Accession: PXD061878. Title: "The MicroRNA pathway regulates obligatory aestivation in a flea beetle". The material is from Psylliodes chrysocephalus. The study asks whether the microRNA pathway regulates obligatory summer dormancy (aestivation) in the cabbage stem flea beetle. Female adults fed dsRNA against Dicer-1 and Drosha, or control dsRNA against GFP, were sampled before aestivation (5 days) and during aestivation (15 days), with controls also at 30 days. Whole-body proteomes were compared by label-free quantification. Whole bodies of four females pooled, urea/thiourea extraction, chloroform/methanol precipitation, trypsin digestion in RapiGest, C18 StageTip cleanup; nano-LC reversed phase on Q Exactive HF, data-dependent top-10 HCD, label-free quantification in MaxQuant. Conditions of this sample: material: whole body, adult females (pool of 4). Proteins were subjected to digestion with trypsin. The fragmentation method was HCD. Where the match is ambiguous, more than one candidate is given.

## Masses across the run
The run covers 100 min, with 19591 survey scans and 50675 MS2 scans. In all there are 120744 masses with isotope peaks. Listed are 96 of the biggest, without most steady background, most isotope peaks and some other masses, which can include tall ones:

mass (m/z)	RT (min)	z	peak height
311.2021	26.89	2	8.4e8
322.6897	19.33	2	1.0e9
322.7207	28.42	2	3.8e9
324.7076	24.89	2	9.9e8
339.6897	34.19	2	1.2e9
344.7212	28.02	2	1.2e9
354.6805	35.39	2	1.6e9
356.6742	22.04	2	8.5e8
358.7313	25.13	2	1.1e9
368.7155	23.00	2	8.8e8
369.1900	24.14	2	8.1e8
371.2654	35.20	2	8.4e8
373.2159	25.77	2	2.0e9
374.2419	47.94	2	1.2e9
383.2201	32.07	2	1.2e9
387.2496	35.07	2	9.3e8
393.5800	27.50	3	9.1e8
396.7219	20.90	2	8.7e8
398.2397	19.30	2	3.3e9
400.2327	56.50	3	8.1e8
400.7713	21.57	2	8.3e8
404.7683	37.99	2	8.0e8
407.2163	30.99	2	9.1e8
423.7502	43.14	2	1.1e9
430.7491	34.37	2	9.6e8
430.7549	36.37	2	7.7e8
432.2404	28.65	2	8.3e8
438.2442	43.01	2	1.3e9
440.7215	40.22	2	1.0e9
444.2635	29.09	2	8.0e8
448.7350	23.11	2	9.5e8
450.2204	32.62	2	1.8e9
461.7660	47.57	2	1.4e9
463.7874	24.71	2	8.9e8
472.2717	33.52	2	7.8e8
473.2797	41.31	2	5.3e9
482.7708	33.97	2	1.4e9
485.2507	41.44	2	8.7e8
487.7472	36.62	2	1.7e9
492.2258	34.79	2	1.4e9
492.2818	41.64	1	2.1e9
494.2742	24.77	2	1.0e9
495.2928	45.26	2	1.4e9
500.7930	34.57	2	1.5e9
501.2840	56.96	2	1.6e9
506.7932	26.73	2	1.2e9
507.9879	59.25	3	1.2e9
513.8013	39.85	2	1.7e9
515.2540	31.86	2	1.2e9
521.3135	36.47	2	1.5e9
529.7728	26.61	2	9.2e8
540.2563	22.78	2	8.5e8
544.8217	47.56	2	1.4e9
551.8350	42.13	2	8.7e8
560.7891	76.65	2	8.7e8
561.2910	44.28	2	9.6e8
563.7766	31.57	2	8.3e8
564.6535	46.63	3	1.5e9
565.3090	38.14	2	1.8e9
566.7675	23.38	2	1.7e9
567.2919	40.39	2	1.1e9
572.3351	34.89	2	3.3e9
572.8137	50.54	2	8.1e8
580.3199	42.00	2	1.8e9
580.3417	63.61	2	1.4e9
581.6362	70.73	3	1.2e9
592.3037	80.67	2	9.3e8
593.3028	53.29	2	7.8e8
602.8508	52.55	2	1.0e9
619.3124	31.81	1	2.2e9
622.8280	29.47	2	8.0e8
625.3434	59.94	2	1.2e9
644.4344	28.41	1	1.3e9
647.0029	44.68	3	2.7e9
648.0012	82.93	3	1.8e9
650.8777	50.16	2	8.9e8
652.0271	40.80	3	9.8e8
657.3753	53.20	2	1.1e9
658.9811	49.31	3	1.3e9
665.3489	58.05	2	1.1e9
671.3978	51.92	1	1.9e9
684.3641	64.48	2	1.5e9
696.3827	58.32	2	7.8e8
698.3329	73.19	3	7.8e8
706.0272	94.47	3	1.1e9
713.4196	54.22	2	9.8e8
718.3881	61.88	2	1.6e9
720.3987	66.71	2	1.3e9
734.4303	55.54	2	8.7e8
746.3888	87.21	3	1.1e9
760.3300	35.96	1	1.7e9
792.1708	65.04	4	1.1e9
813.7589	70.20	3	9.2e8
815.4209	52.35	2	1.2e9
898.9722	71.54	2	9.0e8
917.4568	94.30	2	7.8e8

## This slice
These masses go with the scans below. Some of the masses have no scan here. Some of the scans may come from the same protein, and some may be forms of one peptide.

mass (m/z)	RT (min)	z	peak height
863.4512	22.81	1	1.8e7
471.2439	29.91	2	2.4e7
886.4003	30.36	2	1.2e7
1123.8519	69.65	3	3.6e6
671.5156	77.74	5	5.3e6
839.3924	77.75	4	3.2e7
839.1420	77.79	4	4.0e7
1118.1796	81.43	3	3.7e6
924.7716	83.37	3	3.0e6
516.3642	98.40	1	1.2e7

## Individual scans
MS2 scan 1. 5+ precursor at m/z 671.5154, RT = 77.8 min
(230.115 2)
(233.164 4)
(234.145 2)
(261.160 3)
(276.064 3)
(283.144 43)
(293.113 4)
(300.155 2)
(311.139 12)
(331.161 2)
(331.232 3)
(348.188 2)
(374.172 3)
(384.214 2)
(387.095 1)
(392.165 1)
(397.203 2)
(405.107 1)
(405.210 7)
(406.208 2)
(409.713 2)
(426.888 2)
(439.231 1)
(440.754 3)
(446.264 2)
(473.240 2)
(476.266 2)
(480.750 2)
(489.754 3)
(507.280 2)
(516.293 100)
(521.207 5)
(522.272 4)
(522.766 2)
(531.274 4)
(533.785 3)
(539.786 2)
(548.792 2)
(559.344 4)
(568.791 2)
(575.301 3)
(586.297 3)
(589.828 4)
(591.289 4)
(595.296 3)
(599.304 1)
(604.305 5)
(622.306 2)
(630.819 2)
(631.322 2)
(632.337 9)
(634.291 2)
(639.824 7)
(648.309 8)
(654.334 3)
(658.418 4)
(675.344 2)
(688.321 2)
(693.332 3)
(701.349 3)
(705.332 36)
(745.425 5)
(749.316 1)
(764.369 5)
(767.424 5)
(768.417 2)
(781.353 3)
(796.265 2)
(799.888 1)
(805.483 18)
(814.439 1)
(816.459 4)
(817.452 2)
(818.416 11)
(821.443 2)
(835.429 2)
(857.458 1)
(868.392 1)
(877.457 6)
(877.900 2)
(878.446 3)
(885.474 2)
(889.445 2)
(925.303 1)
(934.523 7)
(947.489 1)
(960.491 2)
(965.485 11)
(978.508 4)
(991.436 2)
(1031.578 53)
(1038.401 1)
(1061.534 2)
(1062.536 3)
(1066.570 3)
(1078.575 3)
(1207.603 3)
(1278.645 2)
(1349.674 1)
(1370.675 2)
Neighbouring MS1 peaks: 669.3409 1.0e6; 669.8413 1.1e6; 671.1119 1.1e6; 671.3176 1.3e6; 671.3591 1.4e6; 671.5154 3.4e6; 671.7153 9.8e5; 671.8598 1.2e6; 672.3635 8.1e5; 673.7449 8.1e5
Potential peptides:
* AANDAHIALTTQAAEC[+57.0215]DPMYEIFLGGWGNSK at M+2	99%
Source protein: Farnesoic acid O-methyl transferase domain-containing protein (PSYICH_LOCUS7491, A0A9P0CVC4)
Peak labels:
- 234.145: y2
- 331.161: y3-NH3
- 348.188: y3
- 374.172: b8-NH3^2+
- 387.095: EC[+57.0215]D-H2O internal
- 392.165: PMY internal
- 405.107: EC[+57.0215]D internal
- 405.210: y4
- 409.713: y8^2+
- 439.231: b9^2+
- 480.750: b10-H2O^2+
- 489.754: b10^2+
- 521.207: PMYE internal
- 531.274: b11-H2O^2+
- 539.786: y10^2+
- 591.289: y5
- 595.296: b12-H2O^2+
- 604.305: b12^2+
- 630.819: b13-H2O^2+
- 631.322: b13-H2O^2+ isotope
- 634.291: PMYEI internal
- 639.824: b13^2+
- 648.309: y6
- 675.344: b14^2+
- 693.332: b7
- 705.332: y7
- 764.369: b8
- 799.888: y14^2+
- 818.416: y8
- 868.392: b17-H2O^2+
- 877.457: b9
- 960.491: b10-H2O
- 965.485: y9
- 978.508: b10
- 991.436: b19^2+
- 1061.534: b11-H2O
- 1062.536: b11-H2O isotope
- 1078.575: y10
- 1207.603: b12
- 1278.645: b13
- 1349.674: b14
- 1370.675: y12

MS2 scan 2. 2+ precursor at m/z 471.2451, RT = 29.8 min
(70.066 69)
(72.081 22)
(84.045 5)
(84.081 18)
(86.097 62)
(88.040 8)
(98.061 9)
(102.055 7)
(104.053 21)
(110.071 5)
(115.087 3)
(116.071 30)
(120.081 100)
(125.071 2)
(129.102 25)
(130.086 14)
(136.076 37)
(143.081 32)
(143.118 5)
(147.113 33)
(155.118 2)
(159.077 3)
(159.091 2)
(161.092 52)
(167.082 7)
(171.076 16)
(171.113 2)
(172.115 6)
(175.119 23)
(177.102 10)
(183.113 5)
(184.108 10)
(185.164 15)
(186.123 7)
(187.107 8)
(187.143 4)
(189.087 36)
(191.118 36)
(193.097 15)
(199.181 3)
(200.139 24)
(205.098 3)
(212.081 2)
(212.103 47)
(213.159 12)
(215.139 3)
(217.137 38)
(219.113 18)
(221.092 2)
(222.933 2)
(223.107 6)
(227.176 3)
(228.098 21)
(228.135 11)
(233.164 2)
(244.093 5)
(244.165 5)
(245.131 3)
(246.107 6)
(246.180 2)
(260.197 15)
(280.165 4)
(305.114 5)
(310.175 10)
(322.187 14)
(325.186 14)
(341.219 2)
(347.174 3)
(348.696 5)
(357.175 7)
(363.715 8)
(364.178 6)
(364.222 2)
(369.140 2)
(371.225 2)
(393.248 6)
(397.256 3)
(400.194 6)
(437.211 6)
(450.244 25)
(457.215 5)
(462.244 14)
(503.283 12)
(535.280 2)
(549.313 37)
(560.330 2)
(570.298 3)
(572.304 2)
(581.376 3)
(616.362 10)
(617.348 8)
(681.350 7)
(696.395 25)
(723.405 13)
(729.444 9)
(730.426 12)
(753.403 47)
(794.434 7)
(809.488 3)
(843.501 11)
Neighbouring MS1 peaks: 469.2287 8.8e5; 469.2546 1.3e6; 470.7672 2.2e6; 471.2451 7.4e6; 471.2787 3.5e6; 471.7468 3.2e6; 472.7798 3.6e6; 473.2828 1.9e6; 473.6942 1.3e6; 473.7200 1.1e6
Potential peptides:
* STGFVQFR	99%
Source protein: Farnesoic acid O-methyl transferase domain-containing protein (PSYICH_LOCUS7491, A0A9P0CVC4)
Peak labels:
- 72.081: immonium V
- 84.045: immonium Q-NH3
- 120.081: immonium F
- 161.092: a2
- 171.076: b2-H2O
- 175.119: y1
- 189.087: b2
- 228.098: b3-H2O
- 246.107: b3
- 322.187: y2
- 348.696: y5^2+
- 450.244: y3
- 462.244: precursor-H2O^2+
- 549.313: y4
- 753.403: y6

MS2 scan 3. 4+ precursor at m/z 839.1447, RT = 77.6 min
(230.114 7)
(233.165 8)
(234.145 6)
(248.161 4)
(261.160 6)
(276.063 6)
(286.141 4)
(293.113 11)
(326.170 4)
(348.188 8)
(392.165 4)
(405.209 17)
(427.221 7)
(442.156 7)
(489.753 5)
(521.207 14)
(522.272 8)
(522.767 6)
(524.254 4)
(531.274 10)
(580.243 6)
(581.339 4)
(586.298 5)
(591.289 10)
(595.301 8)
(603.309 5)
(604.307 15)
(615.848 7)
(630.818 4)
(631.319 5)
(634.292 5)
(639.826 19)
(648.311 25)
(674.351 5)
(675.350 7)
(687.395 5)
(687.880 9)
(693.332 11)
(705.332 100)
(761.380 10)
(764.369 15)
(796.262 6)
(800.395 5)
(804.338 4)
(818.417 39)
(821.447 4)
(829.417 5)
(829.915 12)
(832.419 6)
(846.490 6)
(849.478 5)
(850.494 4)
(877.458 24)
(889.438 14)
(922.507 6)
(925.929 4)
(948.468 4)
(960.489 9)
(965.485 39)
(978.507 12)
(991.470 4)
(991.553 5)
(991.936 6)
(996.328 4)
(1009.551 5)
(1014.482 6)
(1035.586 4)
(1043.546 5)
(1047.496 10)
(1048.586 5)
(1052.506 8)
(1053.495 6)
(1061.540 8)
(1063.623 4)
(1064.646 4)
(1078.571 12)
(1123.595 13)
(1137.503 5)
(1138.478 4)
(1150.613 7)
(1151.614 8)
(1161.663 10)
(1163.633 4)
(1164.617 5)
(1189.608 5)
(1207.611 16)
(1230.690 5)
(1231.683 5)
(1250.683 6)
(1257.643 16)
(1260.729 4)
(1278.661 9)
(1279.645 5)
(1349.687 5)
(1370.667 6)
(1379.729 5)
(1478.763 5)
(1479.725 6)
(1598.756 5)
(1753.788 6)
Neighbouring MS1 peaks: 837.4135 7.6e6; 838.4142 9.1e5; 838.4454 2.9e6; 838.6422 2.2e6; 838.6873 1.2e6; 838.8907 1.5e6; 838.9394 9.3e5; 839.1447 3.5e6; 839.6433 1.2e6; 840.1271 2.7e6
Potential peptides:
* AANDAHIALTTQAAEC[+57.0215]DPMYEIFLGGWGNSK at M+2	99%
Source protein: Farnesoic acid O-methyl transferase domain-containing protein (PSYICH_LOCUS7491, A0A9P0CVC4)
Peak labels:
- 230.114: TQ internal
- 233.165: IF-CO internal
- 234.145: y2
- 261.160: IF internal
- 276.063: C[+57.0215]D internal
- 293.113: YE internal
- 348.188: y3
- 392.165: PMY internal
- 405.209: y4
- 489.753: b10^2+
- 521.207: PMYE internal
- 531.274: b11-H2O^2+
- 580.243: b6
- 591.289: y5
- 595.301: b12-H2O^2+
- 604.307: b12^2+
- 630.818: b13-H2O^2+
- 631.319: b13-NH3^2+
- 634.292: PMYEI internal
- 639.826: b13^2+
- 648.311: y6
- 675.350: b14^2+
- 693.332: b7
- 705.332: y7
- 764.369: b8
- 800.395: y8-H2O
- 818.417: y8
- 877.458: b9
- 925.929: b18^2+
- 948.468: y9-NH3
- 960.489: b10-H2O
- 965.485: y9
- 978.507: b10
- 1061.540: b11-H2O
- 1078.571: y10
- 1137.503: b21^2+
- 1189.608: b12-H2O
- 1207.611: b12
- 1278.661: b13
- 1349.687: b14
- 1370.667: y12
- 1598.756: y14
- 1753.788: b17

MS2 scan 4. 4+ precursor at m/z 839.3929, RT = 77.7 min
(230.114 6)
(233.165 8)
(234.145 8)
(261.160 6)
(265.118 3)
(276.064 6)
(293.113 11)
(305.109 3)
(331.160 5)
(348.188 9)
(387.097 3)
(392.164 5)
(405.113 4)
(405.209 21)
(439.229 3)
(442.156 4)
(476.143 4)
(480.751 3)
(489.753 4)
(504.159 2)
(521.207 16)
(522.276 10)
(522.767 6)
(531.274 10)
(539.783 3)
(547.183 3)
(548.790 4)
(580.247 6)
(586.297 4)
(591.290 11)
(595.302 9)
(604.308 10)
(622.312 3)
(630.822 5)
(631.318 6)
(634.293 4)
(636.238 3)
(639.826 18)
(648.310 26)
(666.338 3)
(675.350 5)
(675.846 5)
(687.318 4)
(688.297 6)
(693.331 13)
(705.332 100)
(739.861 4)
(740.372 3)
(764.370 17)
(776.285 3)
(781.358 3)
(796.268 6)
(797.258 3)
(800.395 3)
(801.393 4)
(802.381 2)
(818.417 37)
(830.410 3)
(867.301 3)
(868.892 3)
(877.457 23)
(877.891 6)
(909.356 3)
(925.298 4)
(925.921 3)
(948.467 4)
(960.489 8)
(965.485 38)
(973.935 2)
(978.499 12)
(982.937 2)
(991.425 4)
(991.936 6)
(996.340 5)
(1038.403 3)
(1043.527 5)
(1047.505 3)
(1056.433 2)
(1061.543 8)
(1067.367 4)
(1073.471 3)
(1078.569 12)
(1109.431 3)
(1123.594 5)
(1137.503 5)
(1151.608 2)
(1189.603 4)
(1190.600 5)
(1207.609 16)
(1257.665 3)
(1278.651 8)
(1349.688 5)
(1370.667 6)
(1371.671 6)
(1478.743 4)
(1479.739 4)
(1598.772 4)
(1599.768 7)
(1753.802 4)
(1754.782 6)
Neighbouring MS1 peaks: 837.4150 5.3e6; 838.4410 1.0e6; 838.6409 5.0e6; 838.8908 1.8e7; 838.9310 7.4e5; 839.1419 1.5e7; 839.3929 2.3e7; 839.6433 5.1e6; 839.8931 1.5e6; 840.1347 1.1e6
Potential peptides:
* AANDAHIALTTQAAEC[+57.0215]DPMYEIFLGGWGNSK at M+3	99%
Source protein: Farnesoic acid O-methyl transferase domain-containing protein (PSYICH_LOCUS7491, A0A9P0CVC4)
Peak labels:
- 230.114: TQ internal
- 233.165: IF-CO internal
- 234.145: y2
- 261.160: IF internal
- 265.118: YE-CO internal
- 276.064: C[+57.0215]D internal
- 293.113: YE internal
- 331.160: y3-NH3
- 348.188: y3
- 392.164: PMY internal
- 405.209: y4
- 439.229: b9^2+
- 476.143: AEC[+57.0215]D internal
- 480.751: b10-H2O^2+
- 489.753: b10^2+
- 504.159: C[+57.0215]DPM internal
- 521.207: PMYE internal
- 531.274: b11-H2O^2+
- 539.783: y10^2+
- 580.247: b6
- 591.290: y5
- 595.302: b12-H2O^2+
- 604.308: b12^2+
- 630.822: b13-H2O^2+
- 631.318: b13-NH3^2+
- 634.293: PMYEI internal
- 639.826: b13^2+
- 648.310: y6
- 666.338: b14-H2O^2+
- 675.350: b14^2+
- 675.846: b14^2+ isotope
- 687.318: y7-H2O
- 688.297: y7-NH3
- 693.331: b7
- 705.332: y7
- 739.861: b15^2+
- 764.370: b8
- 781.358: PMYEIF internal
- 801.393: y8-NH3
- 818.417: y8
- 868.892: b17-NH3^2+
- 877.457: b9
- 925.921: b18^2+
- 948.467: y9-NH3
- 960.489: b10-H2O
- 965.485: y9
- 978.499: b10
- 982.937: b19-NH3^2+
- 1061.543: b11-H2O
- 1078.569: y10
- 1137.503: b21^2+
- 1189.603: b12-H2O
- 1190.600: b12-H2O isotope
- 1207.609: b12
- 1278.651: b13
- 1349.688: b14
- 1370.667: y12
- 1371.671: y12 isotope
- 1478.743: b15
- 1479.739: b15 isotope
- 1598.772: y14
- 1599.768: y14 isotope
- 1753.802: b17

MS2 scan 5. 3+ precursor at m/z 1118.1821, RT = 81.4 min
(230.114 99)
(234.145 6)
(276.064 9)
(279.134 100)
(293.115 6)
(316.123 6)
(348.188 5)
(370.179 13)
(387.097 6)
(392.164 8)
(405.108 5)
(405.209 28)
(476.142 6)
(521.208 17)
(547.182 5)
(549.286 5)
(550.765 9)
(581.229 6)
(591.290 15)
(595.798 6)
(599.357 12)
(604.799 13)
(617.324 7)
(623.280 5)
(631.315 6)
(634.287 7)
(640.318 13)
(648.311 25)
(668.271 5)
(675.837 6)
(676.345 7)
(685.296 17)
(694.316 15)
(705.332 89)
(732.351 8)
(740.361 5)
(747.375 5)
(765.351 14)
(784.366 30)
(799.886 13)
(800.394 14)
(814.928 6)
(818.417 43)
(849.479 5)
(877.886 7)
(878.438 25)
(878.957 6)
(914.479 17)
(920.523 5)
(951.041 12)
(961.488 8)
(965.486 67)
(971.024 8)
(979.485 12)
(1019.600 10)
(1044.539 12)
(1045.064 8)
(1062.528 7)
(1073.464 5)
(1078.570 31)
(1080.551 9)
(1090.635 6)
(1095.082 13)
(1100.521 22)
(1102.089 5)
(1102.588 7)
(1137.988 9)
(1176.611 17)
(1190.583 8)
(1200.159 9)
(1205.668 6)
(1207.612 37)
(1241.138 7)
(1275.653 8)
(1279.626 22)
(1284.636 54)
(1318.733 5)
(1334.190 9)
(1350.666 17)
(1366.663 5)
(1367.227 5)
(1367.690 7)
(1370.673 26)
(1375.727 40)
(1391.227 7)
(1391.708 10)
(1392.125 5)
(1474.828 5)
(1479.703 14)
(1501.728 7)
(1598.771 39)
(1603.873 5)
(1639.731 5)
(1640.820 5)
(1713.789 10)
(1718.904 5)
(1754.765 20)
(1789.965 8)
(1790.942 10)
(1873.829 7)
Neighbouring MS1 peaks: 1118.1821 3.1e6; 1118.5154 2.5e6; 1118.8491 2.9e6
Potential peptides:
* AAN[+0.9840]DAHIALTTQAAEC[+57.0215]DPMYEIFLGGWGNSK	90%
Source protein: Farnesoic acid O-methyl transferase domain-containing protein (PSYICH_LOCUS7491, A0A9P0CVC4)
Peak labels:
- 230.114: a3
- 234.145: y2
- 276.064: C[+57.0215]D internal
- 293.115: YE internal
- 348.188: y3
- 387.097: EC[+57.0215]D-H2O internal
- 392.164: PMY internal
- 405.108: EC[+57.0215]D internal
- 405.209: y4
- 476.142: AEC[+57.0215]D internal
- 521.208: PMYE internal
- 581.229: b6
- 591.290: y5
- 595.798: b12-H2O^2+
- 604.799: b12^2+
- 631.315: b13-H2O^2+
- 634.287: PMYEI internal
- 640.318: b13^2+
- 648.311: y6
- 675.837: b14^2+
- 676.345: b14^2+ isotope
- 694.316: b7
- 705.332: y7
- 740.361: b15^2+
- 765.351: b8
- 799.886: y14^2+
- 800.394: y14^2+ isotope
- 818.417: y8
- 877.886: b17^2+
- 878.438: b9
- 965.486: y9
- 979.485: b10
- 1062.528: b11-H2O
- 1073.464: b20^2+
- 1078.570: y10
- 1137.988: b21^2+
- 1190.583: b12-H2O
- 1207.612: y11
- 1279.626: b13
- 1350.666: b14
- 1370.673: y12
- 1479.703: b15
- 1501.728: y13
- 1598.771: y14
- 1639.731: b16
- 1713.789: y15
- 1754.765: b17
- 1873.829: y16

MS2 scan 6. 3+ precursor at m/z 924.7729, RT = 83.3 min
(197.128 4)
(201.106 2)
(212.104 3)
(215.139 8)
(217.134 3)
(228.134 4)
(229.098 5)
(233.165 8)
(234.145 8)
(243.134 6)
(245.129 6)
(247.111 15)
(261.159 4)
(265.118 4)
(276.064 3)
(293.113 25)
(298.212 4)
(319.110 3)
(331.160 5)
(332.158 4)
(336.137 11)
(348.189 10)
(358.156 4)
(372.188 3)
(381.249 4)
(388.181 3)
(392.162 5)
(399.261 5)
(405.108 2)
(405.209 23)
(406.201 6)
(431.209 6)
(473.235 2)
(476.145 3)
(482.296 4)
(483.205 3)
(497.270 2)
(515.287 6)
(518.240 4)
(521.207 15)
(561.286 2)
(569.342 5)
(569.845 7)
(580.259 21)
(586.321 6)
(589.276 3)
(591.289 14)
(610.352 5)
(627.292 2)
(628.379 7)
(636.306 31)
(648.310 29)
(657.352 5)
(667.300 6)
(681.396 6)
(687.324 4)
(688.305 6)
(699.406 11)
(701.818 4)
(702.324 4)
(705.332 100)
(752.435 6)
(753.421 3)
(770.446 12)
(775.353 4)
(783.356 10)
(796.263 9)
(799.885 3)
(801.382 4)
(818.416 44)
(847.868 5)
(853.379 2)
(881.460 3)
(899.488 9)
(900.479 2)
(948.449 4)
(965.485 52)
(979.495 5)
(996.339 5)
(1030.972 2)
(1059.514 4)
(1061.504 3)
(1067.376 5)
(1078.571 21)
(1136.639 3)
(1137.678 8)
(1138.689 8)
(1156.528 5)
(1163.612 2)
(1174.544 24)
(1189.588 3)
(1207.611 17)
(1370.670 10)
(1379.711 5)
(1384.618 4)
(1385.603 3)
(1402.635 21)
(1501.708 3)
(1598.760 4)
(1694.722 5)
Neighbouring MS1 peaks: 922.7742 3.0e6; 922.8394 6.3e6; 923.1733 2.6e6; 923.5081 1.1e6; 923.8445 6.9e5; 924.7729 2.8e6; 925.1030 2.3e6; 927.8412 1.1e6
Relative to scan 5, this peptide measures about 580.23 Da lighter. Recurring here: scan 5's y8, y9, y10, y11, y12, y13, y14 and y14^2+. Moved by the same mass: scan 5's b9 to 298.212 (b3 here), b10 to 399.261 (b4 here), b13 to 699.406 (b7 here), b14 to 770.446 (b8 here), b15 to 899.488 (b9 here).
Potential peptides:
* IALTTQAAEC[+57.0215]DPMYEIFLGGWGNSK	99%
Source protein: Farnesoic acid O-methyl transferase domain-containing protein (PSYICH_LOCUS7491, A0A9P0CVC4)
Peak labels:
- 197.128: LT-H2O internal
- 215.139: LT internal
- 228.134: LGG internal
- 233.165: IF-CO internal
- 234.145: y2
- 243.134: EI internal
- 261.159: IF internal
- 265.118: YE-CO internal
- 276.064: C[+57.0215]D internal
- 293.113: YE internal
- 298.212: b3
- 331.160: y3-NH3
- 348.189: y3
- 372.188: TQAA internal
- 381.249: b4-H2O
- 388.181: y4-NH3
- 392.162: PMY internal
- 399.261: b4
- 405.108: EC[+57.0215]D internal
- 405.209: y4
- 406.201: YEI internal
- 476.145: AEC[+57.0215]D internal
- 482.296: b5-H2O
- 521.207: PMYE internal
- 591.289: y5
- 610.352: b6-H2O
- 648.310: y6
- 681.396: b7-H2O
- 687.324: y7-H2O
- 688.305: y7-NH3
- 699.406: b7
- 705.332: y7
- 752.435: b8-H2O
- 753.421: b8-NH3
- 770.446: b8
- 799.885: y14^2+
- 801.382: y8-NH3
- 818.416: y8
- 899.488: b9
- 948.449: y9-NH3
- 965.485: y9
- 1059.514: b10
- 1078.571: y10
- 1156.528: b11-H2O
- 1174.544: b11
- 1189.588: y11-H2O
- 1207.611: y11
- 1370.670: y12
- 1384.618: b13-H2O
- 1385.603: b13-NH3
- 1402.635: b13
- 1501.708: y13
- 1598.760: y14
- 1694.722: b15

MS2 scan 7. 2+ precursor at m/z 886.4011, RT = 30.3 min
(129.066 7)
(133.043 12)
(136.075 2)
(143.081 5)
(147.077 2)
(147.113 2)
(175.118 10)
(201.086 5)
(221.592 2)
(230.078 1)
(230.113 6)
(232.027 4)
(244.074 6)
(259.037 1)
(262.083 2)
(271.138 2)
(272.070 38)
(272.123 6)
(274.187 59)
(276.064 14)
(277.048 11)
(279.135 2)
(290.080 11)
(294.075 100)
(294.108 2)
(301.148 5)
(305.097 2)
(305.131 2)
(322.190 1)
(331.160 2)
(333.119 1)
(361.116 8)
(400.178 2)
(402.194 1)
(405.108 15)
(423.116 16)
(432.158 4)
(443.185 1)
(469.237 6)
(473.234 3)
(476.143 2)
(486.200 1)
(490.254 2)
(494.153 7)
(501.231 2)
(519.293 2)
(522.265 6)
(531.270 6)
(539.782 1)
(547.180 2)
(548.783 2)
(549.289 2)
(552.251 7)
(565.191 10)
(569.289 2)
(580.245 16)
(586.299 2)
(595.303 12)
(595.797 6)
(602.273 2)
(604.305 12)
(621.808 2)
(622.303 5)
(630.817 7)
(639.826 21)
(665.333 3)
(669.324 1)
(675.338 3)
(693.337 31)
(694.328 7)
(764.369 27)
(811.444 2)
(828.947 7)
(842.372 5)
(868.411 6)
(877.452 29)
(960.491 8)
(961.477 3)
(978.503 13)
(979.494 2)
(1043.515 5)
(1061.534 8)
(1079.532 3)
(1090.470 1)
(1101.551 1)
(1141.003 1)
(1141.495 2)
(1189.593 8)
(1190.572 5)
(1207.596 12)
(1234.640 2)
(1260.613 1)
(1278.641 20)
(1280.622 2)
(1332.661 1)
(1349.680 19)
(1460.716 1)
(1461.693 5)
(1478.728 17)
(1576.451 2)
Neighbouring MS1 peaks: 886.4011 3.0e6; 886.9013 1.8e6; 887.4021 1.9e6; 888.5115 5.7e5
Potential peptides:
* AANDAHIALTTQAAEC[+57.0215]D	99%
Source protein: Farnesoic acid O-methyl transferase domain-containing protein (PSYICH_LOCUS7491, A0A9P0CVC4)
Peak labels:
- 133.043: immonium C(cam)
- 143.081: b2
- 201.086: AE internal
- 230.078: ND internal
- 230.113: TQ internal
- 262.083: EC[+57.0215]-CO internal
- 271.138: QAA internal
- 272.070: EC[+57.0215]-H2O internal
- 272.123: AAE internal
- 276.064: y2-H2O
- 290.080: EC[+57.0215] internal
- 294.075: y2
- 301.148: TQA internal
- 331.160: TTQ internal
- 361.116: AEC[+57.0215] internal
- 402.194: TTQA internal
- 405.108: y3-H2O
- 423.116: y3
- 443.185: b5
- 476.143: y4-H2O
- 494.153: y4
- 531.270: b11-H2O^2+
- 547.180: y5-H2O
- 552.251: a6
- 565.191: y5
- 580.245: b6
- 595.303: b12-H2O^2+
- 595.797: b12-NH3^2+
- 604.305: b12^2+
- 630.817: b13-H2O^2+
- 639.826: b13^2+
- 665.333: a7
- 675.338: b14^2+
- 693.337: b7
- 764.369: b8
- 842.372: y16-NH3^2+
- 877.452: b9
- 960.491: b10-H2O
- 961.477: b10-NH3
- 978.503: b10
- 1061.534: b11-H2O
- 1079.532: b11
- 1189.593: b12-H2O
- 1190.572: b12-NH3
- 1207.596: b12
- 1260.613: b13-H2O
- 1278.641: b13
- 1332.661: b14-NH3
- 1349.680: b14
- 1460.716: b15-H2O
- 1461.693: b15-NH3
- 1478.728: b15

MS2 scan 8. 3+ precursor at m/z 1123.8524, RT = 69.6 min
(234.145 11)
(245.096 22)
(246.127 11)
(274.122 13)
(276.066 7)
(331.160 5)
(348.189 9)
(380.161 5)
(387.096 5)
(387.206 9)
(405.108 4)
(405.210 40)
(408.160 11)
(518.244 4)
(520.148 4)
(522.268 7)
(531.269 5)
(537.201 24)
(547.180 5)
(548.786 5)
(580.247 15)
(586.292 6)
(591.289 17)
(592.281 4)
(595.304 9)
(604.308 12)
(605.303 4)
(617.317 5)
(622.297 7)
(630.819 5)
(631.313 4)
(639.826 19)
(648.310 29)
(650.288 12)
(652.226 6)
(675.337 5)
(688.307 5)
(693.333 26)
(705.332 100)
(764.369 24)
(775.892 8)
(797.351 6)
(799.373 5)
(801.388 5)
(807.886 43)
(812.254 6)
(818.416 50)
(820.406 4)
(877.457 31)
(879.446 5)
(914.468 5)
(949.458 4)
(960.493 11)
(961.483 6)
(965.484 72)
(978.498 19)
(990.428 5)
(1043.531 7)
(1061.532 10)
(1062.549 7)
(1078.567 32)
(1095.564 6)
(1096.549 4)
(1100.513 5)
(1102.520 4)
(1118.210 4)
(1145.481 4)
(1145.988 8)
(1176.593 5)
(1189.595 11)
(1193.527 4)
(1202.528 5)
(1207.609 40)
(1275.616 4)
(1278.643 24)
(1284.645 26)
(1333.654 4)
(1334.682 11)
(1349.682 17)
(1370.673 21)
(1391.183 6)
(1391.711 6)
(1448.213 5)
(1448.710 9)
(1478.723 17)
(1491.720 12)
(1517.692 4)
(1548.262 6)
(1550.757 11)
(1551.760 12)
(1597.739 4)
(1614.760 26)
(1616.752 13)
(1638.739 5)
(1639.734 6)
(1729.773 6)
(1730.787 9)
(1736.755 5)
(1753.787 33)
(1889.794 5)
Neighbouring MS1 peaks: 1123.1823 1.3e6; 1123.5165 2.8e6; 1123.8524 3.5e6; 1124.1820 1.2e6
Potential peptides:
* AANDAHIALTTQAAEC[+57.0215]DPM[+15.9949]YEIFLGGWGNSK at M+2	95%
Source protein: Farnesoic acid O-methyl transferase domain-containing protein (PSYICH_LOCUS7491, A0A9P0CVC4)
Peak labels:
- 234.145: y2
- 245.096: PM[+15.9949] internal
- 276.066: C[+57.0215]D internal
- 331.160: y3-NH3
- 348.189: y3
- 387.096: EC[+57.0215]D-H2O internal
- 405.108: EC[+57.0215]D internal
- 405.210: y4
- 408.160: PM[+15.9949]Y internal
- 531.269: b11-H2O^2+
- 537.201: PM[+15.9949]YE internal
- 580.247: b6
- 591.289: y5
- 595.304: b12-H2O^2+
- 604.308: b12^2+
- 630.819: b13-H2O^2+
- 631.313: b13-NH3^2+
- 639.826: b13^2+
- 648.310: y6
- 650.288: PM[+15.9949]YEI internal
- 675.337: b14^2+
- 688.307: y7-NH3
- 693.333: b7
- 705.332: y7
- 764.369: b8
- 797.351: PM[+15.9949]YEIF internal
- 799.373: y14-NH3^2+
- 801.388: y8-NH3
- 807.886: y14^2+
- 818.416: y8
- 877.457: b9
- 960.493: b10-H2O
- 961.483: b10-NH3
- 965.484: y9
- 978.498: b10
- 990.428: b19-H2O^2+
- 1061.532: b11-H2O
- 1078.567: y10
- 1145.481: b21^2+
- 1145.988: b21^2+ isotope
- 1189.595: b12-H2O
- 1193.527: b22-NH3^2+
- 1207.609: b12
- 1278.643: b13
- 1349.682: b14
- 1370.673: y12
- 1478.723: b15
- 1550.757: y14-CH4SO
- 1551.760: y14-CH4SO isotope
- 1597.739: y14-NH3
- 1614.760: y14
- 1639.734: y30-H2O^2+
- 1736.755: b17-NH3
- 1753.787: b17

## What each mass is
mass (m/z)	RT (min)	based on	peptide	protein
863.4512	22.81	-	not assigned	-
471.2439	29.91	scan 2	STGFVQFR	Farnesoic acid O-methyl transferase domain-containing protein (A0A9P0CVC4)
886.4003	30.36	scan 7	AANDAHIALTTQAAEC[+57.0215]D	Farnesoic acid O-methyl transferase domain-containing protein (A0A9P0CVC4)
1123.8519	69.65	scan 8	AANDAHIALTTQAAEC[+57.0215]DPM[+15.9949]YEIFLGGWGNSK at M+2	Farnesoic acid O-methyl transferase domain-containing protein (A0A9P0CVC4)
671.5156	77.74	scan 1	AANDAHIALTTQAAEC[+57.0215]DPMYEIFLGGWGNSK at M+2	Farnesoic acid O-methyl transferase domain-containing protein (A0A9P0CVC4)
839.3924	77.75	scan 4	AANDAHIALTTQAAEC[+57.0215]DPMYEIFLGGWGNSK at M+3	Farnesoic acid O-methyl transferase domain-containing protein (A0A9P0CVC4)
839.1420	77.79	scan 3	AANDAHIALTTQAAEC[+57.0215]DPMYEIFLGGWGNSK at M+2	Farnesoic acid O-methyl transferase domain-containing protein (A0A9P0CVC4)
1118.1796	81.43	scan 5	AAN[+0.9840]DAHIALTTQAAEC[+57.0215]DPMYEIFLGGWGNSK	Farnesoic acid O-methyl transferase domain-containing protein (A0A9P0CVC4)
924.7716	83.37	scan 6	IALTTQAAEC[+57.0215]DPMYEIFLGGWGNSK	Farnesoic acid O-methyl transferase domain-containing protein (A0A9P0CVC4)
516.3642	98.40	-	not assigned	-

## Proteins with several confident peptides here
- Scans 1, 2, 3, 4, 5, 6, 7 and 8: 4 peptides of Farnesoic acid O-methyl transferase domain-containing protein (PSYICH_LOCUS7491, A0A9P0CVC4). These scans cover residues 20-27 and 30-60 of its 307 residues.